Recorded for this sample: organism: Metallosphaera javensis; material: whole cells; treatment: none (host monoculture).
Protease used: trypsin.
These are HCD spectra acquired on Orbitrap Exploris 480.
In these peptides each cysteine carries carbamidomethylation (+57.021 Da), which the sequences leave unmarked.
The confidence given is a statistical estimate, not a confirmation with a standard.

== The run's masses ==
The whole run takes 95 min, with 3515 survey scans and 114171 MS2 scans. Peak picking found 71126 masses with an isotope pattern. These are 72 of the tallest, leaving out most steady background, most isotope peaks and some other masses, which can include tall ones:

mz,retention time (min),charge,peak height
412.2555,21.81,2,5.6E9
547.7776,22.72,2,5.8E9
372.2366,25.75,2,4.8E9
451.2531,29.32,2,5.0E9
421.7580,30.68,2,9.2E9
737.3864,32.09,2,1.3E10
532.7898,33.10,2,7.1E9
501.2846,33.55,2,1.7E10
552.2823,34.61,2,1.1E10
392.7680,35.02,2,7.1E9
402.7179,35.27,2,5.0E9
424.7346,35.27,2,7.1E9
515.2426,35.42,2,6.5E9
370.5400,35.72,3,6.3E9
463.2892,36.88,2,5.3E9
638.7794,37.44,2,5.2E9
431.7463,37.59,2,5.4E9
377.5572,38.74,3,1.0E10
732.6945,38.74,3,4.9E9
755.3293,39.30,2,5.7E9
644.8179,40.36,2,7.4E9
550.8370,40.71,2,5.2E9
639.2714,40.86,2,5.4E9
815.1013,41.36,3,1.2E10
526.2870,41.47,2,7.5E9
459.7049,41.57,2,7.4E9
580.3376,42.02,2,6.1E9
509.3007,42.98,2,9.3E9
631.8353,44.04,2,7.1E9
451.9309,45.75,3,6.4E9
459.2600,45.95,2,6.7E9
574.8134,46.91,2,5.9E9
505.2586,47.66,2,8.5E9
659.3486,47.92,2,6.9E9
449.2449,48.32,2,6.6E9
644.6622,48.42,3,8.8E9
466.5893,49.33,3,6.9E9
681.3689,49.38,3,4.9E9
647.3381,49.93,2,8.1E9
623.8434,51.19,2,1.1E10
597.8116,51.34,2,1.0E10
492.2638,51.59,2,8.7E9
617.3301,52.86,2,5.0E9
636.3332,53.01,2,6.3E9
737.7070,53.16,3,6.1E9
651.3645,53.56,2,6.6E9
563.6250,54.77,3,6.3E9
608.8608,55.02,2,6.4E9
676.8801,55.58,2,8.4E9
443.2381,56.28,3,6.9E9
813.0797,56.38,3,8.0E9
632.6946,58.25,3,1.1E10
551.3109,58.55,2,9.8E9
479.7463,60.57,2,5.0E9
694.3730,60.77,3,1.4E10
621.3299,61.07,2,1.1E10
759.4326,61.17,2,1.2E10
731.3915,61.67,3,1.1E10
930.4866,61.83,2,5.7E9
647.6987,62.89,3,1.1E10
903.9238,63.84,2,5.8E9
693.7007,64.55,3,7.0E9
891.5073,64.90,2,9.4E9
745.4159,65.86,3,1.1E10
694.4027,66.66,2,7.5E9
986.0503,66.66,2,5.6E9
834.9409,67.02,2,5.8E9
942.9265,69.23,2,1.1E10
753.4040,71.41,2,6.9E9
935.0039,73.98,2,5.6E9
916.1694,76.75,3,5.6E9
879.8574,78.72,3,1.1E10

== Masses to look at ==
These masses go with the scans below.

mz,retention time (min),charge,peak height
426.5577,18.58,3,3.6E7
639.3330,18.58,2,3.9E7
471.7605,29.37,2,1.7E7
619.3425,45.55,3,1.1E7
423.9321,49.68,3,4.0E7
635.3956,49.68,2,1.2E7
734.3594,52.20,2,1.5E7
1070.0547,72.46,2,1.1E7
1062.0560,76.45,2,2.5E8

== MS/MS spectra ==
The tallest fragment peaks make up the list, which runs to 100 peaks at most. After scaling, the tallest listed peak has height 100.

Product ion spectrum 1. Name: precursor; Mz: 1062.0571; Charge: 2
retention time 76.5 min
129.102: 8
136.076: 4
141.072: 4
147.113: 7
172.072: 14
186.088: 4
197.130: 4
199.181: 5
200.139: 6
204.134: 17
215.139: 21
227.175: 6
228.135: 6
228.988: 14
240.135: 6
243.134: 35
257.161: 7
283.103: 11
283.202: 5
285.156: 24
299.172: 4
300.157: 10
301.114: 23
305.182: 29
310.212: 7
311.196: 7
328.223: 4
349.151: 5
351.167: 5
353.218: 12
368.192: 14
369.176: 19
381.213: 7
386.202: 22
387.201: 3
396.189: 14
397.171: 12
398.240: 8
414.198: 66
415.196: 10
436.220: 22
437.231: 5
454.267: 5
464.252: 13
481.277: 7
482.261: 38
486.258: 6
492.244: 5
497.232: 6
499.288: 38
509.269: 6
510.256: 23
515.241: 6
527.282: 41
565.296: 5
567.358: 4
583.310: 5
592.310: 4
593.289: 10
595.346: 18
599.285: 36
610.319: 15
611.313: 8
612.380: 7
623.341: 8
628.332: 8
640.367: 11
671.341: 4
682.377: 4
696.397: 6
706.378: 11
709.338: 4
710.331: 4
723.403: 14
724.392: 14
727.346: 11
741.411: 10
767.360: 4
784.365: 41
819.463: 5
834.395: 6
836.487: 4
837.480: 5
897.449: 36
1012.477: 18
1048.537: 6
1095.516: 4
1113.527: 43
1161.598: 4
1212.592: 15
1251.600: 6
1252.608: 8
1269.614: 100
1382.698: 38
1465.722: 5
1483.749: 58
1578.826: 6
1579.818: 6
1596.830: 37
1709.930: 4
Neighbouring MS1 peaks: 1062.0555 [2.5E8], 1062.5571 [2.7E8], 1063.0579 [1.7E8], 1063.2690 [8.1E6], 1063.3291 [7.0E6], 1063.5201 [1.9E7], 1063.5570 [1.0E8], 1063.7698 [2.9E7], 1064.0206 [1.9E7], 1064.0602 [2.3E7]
Ion assignments:
y1 147.113
y2 204.134
y3 305.182
y4 436.220
y5 599.285
y6 727.346
y7 784.365
y8 897.449
y9 1012.477
y10 1113.527
y11 1212.592
y12 1269.614
y13 1382.698
y14 1483.749
y15 1596.830
b2 243.134
b3 300.157
b4 414.198
b5 527.282
b6 640.367
b7 741.411
y1-18 129.102
y6-18 709.338
y10-18 1095.516
y12-18 1251.600
y15-18 1578.826
b4-18 396.189
b4-17 397.171
b5-18 509.269
b5-17 510.256
b6-17 623.341
b7-18 723.403
b7-17 724.392
b8-18 836.487
a2 215.139
a4 386.202
a5 499.288
internal GN 172.072
internal GQ 186.088
internal IL-28 199.181
internal NI-28 200.139
internal IL 227.175
internal NI 228.135
internal EGN-18 283.103
internal GNI 285.156
internal LGQ 299.172
internal EGN 301.114
internal ILT-18 310.212
internal ILT 328.223
internal GQY 349.151
internal GNIL 398.240
imm(Y) 136.076
y12-18 iso1 1252.608
y15-18 iso1 1579.818
Candidate: LEGNILTLGVTDLGQYMTGK, 99%

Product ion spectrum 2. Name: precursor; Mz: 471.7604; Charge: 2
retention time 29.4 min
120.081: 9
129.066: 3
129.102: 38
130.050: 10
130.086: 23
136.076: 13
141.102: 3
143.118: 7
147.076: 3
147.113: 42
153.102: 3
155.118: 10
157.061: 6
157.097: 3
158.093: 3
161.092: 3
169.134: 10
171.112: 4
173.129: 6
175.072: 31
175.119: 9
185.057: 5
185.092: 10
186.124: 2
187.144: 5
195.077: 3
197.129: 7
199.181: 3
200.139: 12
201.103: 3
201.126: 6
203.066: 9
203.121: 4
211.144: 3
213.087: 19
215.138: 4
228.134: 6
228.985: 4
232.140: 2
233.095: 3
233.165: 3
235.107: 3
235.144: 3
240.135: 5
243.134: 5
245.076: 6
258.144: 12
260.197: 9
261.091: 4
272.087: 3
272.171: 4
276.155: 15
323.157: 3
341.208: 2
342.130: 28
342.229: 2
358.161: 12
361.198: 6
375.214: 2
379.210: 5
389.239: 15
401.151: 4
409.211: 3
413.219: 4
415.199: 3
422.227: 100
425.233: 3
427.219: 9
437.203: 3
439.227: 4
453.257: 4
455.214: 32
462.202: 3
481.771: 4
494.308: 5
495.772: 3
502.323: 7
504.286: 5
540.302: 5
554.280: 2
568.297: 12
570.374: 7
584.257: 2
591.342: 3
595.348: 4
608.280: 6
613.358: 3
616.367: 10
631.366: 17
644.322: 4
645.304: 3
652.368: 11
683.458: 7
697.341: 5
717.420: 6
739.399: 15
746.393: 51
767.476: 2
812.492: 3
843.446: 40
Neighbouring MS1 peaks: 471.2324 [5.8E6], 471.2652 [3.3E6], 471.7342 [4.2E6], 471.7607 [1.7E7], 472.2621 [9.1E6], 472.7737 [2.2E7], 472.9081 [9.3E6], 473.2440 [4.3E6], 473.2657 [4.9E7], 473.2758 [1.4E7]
Ion assignments:
y1 147.113
y2 276.155
y3 389.239
y4 502.323
y5 631.366
y6 746.393
y7 843.446
y7^2+ 422.227
b2 197.129
b5 554.280
y1-18 129.102
y1-17 130.086
y2-18 258.144
y5-18 613.358
y7-18^2+ 413.219
a2 169.134
internal PDE 342.130
internal DEI 358.161
internal PDEI 455.214
internal PDEII 568.297
internal PDEIIE 697.341
Candidate: VPDEIIEK, 99%

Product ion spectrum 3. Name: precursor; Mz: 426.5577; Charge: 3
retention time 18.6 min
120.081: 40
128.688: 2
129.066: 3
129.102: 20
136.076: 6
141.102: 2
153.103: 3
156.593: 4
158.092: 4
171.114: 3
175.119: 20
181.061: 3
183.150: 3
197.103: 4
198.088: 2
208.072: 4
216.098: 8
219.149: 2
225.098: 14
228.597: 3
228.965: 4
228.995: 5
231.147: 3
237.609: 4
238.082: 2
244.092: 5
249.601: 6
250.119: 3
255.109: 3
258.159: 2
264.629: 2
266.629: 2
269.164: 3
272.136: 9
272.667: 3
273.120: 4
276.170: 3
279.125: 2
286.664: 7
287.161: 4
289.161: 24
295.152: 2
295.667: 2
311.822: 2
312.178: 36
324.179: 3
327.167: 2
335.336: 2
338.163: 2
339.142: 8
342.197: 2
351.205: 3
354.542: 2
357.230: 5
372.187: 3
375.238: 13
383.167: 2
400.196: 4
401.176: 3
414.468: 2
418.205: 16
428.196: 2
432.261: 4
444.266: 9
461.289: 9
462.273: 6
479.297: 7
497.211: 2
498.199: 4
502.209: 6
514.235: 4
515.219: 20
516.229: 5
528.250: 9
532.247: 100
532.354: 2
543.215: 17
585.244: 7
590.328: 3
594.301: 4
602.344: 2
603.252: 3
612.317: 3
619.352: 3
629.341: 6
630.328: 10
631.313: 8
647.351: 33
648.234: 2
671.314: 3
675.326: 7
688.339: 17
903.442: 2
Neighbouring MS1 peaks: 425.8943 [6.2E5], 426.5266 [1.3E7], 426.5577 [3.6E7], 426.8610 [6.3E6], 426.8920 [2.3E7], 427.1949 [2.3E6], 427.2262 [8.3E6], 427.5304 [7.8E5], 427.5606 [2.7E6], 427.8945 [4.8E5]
Ion assignments:
y1 175.119
y2 289.161
y3 418.205
y4 532.247
y4^2+ 266.629
y5 631.313
y6 688.339
y8 903.442
b2 276.170
b3 375.238
b4 462.273
b5 590.328
b5^2+ 295.667
b6 647.351
b6^2+ 324.179
y1-17 158.092
y2-17 272.136
y3-18 400.196
y3-17 401.176
y4-18 514.235
y4-17 515.219
y6-17 671.314
b2-18 258.159
b3-18 357.230
b4-18 444.266
b5-18^2+ 286.664
b6-18 629.341
b6-17 630.328
a6 619.352
internal SQ-18 198.088
internal SQ 216.098
internal NE 244.092
internal SQG-18 255.109
internal SQG 273.120
internal VSQG 372.187
imm(F) 120.081
Candidate: KFVSQGVNENR, 99%

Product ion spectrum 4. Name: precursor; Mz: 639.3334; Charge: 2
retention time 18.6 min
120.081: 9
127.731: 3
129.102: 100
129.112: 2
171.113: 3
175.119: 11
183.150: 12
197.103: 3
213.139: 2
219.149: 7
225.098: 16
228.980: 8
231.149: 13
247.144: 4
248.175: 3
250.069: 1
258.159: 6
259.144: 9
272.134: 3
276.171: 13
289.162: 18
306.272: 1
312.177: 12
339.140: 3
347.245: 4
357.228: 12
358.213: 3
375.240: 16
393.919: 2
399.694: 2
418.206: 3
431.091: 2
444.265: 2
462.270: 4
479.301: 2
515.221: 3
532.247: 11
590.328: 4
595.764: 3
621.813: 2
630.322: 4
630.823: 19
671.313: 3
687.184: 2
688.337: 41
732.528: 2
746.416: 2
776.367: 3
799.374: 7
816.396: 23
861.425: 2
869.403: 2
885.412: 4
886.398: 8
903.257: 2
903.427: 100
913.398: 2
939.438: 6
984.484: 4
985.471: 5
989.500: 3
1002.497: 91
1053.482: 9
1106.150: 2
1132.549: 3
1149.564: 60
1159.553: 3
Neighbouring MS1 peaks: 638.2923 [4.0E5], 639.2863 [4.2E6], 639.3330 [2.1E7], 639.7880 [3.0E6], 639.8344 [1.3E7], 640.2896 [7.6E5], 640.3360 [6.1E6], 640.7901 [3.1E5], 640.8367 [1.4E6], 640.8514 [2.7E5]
Same neutral mass as scan 3, at another charge and at about the same time. Shared peaks include scan 3's b4, b5, y1, y2, y3, y4, y6 and y8.
Ion assignments:
y1 175.119
y2 289.162
y3 418.206
y4 532.247
y6 688.337
y7 816.396
y8 903.427
y9 1002.497
y10 1149.564
b2 276.171
b3 375.240
b4 462.270
b5 590.328
b7 746.416
b9 989.500
y2-17 272.134
y4-17 515.221
y6-17 671.313
y7-17 799.374
y7-18^2+ 399.694
y8-18 885.412
y8-17 886.398
y9-18 984.484
y9-17 985.471
y10-17 1132.549
b2-18 258.159
b2-17 259.144
b3-18 357.228
b3-17 358.213
b4-18 444.265
a2 248.175
a3 347.245
precursor-18^2+ 630.322
precursor-17^2+ 630.823
internal FV-28 219.149
internal FV 247.144
imm(F) 120.081
imm(R) 129.112
Candidate: KFVSQGVNENR, 99%

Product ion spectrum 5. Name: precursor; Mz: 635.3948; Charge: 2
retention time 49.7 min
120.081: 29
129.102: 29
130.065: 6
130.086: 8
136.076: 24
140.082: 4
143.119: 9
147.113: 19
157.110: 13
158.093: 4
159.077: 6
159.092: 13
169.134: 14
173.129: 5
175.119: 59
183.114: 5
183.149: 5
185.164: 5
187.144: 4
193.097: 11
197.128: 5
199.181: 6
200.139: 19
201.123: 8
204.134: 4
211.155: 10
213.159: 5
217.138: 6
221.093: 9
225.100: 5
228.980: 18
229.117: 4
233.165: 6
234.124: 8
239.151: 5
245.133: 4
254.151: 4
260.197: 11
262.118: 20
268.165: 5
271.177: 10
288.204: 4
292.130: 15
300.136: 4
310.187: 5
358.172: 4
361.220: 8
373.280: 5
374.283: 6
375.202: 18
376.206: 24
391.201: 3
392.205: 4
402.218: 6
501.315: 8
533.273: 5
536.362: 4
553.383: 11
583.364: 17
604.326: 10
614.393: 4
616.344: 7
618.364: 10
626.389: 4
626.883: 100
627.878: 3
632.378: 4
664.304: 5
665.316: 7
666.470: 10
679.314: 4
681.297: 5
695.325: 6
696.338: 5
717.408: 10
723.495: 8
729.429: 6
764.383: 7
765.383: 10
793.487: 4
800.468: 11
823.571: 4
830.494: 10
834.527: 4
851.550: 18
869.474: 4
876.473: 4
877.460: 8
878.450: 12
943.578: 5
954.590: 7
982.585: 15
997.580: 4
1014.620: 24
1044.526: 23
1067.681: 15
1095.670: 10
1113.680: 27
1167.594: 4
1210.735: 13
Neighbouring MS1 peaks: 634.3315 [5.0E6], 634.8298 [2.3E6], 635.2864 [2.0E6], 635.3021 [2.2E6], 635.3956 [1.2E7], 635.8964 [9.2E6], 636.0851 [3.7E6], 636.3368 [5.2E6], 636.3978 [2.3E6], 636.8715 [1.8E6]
Ion assignments:
y1 175.119
y2 288.204
y5 604.326
y6 717.408
y7 830.494
y8 943.578
y9 1014.620
y10 1113.680
b5 553.383
b6 666.470
b7 723.495
b8 851.550
b9 982.585
b10 1095.670
y1-18 157.110
y1-17 158.093
y2-17 271.177
y3-17 402.218
y9-17 997.580
b2-17 239.151
b3-17 310.187
b5-17 536.362
b8-17 834.527
a9 954.590
a10 1067.681
precursor-18^2+ 626.389
precursor-17^2+ 626.883
Candidate: RVALLIGQMLR, 99%

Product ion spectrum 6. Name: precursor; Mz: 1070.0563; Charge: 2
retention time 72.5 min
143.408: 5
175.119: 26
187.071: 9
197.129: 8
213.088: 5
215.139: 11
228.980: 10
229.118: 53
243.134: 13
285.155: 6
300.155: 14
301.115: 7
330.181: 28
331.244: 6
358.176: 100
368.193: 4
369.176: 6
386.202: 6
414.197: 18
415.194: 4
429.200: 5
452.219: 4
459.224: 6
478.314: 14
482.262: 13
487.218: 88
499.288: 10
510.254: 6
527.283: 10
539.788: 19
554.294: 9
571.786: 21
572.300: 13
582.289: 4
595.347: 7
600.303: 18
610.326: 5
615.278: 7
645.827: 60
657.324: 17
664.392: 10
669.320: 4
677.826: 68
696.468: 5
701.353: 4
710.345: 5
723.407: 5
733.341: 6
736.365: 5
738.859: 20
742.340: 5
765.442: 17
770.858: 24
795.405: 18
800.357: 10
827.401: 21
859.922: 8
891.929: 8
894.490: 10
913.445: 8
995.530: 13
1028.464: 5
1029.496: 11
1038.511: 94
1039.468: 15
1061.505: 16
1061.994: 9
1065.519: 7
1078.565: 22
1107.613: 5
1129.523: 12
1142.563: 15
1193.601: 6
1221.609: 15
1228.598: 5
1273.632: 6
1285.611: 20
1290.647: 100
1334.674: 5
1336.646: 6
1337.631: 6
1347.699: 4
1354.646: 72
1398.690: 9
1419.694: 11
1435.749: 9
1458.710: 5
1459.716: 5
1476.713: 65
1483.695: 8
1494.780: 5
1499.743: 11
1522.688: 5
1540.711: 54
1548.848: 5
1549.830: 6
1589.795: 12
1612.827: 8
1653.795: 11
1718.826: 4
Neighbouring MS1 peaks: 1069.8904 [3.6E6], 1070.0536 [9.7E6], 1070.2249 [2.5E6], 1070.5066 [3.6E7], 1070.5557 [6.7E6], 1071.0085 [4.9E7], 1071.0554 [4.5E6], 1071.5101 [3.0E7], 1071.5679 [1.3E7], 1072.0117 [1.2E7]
Relative to scan 1, this peptide measures about 16.00 Da heavier. Shared peaks include that scan's b2, b3, b4 and b5. Shifted by that mass: that scan's y4 to 452.219, y5 to 615.278, y7 to 800.357, y8 to 913.445, y9 to 1028.464.
Ion assignments:
y4 452.219
y5 615.278
y7 800.357
y8 913.445
y9 1028.464
y10 1129.523
y11 1228.598
y12 1285.611
y13 1398.690
y14 1499.743
y15 1612.827
b2 243.134
b3 300.155
b4 414.197
b5 527.283
y7-64 736.365
y10-64 1065.519
y12-64 1221.609
y14-64 1435.749
b5-17 510.254
b7-18 723.407
b9-17 894.490
a2 215.139
a4 386.202
a5 499.288
Candidate: LEGNILTLGVTDLGQYM[+15.9949]TGK, 90%

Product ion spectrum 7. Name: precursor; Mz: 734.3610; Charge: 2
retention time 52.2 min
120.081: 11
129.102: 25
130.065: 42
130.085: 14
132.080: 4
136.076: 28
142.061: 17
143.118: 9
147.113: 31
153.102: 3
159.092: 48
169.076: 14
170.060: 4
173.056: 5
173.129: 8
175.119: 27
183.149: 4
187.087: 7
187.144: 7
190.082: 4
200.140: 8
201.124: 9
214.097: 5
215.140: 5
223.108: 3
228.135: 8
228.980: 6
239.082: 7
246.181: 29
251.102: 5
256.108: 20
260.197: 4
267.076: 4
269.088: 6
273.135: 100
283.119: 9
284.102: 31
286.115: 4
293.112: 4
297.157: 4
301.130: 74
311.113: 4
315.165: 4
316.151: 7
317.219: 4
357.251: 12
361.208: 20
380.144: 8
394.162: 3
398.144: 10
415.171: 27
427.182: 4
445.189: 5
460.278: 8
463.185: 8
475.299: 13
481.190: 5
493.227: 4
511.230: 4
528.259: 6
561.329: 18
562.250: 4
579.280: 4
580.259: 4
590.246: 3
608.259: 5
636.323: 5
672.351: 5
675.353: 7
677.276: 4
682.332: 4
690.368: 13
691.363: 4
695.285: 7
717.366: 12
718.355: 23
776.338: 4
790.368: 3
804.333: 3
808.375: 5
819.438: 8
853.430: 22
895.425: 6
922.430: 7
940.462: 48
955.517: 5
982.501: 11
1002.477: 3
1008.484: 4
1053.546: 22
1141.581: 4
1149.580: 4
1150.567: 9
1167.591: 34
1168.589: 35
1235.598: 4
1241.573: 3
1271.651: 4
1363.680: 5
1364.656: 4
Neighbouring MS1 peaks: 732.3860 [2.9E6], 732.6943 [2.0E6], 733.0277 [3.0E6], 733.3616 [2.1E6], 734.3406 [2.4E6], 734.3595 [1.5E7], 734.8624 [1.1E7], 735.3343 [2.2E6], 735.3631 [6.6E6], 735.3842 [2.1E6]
Ion assignments:
y1 147.113
y2 246.181
y3 361.208
y4 460.278
y5 561.329
y6 690.368
y7 853.430
y8 940.462
y9 1053.546
y10 1167.591
b2 301.130
b3 415.171
b4 528.259
y1-18 129.102
y1-17 130.085
y6-18 672.351
y10-18 1149.580
y10-17 1150.567
b2-18 283.119
b2-17 284.102
b3-17 398.144
b4-17 511.230
a2 273.135
internal LS-28 173.129
internal NL-28 200.140
internal LS 201.124
internal SY-28 223.108
internal NL 228.135
internal SY 251.102
internal YE 293.112
internal NLS-18 297.157
internal NLS 315.165
internal TVD 316.151
internal SYE 380.144
internal YET 394.162
internal SYET 481.190
internal LSYE 493.227
imm(Y) 136.076
imm(W) 159.092
y10 iso1 1168.589
Candidate: NWNLSYETVDVK, 99%

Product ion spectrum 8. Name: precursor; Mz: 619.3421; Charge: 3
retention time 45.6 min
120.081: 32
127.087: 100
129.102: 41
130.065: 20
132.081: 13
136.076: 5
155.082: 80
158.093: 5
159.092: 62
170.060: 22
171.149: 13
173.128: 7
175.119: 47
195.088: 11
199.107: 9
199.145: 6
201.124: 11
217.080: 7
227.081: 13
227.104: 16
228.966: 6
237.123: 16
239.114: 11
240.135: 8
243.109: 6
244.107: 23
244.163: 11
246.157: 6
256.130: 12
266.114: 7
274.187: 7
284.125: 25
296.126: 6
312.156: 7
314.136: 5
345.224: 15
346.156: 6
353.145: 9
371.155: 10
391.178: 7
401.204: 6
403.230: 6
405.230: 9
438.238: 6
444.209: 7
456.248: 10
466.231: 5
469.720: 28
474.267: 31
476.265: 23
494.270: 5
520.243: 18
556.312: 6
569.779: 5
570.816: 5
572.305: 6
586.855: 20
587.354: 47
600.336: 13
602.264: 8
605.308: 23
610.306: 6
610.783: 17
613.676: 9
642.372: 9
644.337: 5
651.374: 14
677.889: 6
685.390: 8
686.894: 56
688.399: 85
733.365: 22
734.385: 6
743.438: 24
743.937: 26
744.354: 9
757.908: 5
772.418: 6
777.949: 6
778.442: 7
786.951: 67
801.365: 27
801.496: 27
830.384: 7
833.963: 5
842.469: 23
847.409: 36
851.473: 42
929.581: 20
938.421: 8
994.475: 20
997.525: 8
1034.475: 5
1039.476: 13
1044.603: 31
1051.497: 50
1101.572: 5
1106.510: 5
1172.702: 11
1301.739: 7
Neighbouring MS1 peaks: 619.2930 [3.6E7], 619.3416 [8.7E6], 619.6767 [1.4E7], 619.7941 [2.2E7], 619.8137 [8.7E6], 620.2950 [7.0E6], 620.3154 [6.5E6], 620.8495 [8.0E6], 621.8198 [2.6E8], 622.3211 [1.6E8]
Ion assignments: no ion series assigned
Candidate: unknown

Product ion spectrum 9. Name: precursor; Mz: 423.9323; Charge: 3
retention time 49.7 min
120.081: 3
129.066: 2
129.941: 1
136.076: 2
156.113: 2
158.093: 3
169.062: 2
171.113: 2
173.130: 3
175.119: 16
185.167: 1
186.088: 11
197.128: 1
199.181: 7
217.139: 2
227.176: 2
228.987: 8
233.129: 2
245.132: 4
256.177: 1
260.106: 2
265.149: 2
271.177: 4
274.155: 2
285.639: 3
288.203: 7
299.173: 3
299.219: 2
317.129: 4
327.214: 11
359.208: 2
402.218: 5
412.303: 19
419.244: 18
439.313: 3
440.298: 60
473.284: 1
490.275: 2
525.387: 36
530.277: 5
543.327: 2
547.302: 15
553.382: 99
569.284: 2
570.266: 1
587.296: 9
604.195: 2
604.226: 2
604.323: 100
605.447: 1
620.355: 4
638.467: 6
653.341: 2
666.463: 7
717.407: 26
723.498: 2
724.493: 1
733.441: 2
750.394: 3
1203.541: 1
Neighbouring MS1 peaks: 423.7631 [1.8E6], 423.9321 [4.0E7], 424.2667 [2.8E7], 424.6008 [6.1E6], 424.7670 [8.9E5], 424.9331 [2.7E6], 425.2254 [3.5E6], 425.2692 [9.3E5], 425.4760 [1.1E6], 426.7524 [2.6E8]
The same neutral mass as scan 5, in a different charge state and at about the same time. The peaks in common include scan 5's b5, b6, y1, y2, y5 and y6.
Ion assignments:
y1 175.119
y2 288.203
y3 419.244
y4 547.302
y4^2+ 274.155
y5 604.323
y6 717.407
y6^2+ 359.208
b2 256.177
b3 327.214
b4 440.298
b5 553.382
b6 666.463
y1-17 158.093
y2-17 271.177
y3-17 402.218
y4-17 530.277
y5-17 587.296
a3 299.219
a4 412.303
a5 525.387
a6 638.467
internal VA 171.113
internal GQ 186.088
internal LL-28 199.181
internal ML-28 217.139
internal LL 227.176
internal ML 245.132
internal QM 260.106
internal IGQ 299.173
internal GQM 317.129
Candidate: RVALLIGQMLR, 99%

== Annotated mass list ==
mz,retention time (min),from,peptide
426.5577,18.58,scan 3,KFVSQGVNENR
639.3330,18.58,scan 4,KFVSQGVNENR
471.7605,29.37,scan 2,VPDEIIEK
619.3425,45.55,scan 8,not assigned
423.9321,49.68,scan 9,RVALLIGQMLR
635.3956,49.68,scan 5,RVALLIGQMLR
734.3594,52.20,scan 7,NWNLSYETVDVK
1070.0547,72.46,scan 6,LEGNILTLGVTDLGQYM[+15.9949]TGK
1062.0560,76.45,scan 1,LEGNILTLGVTDLGQYMTGK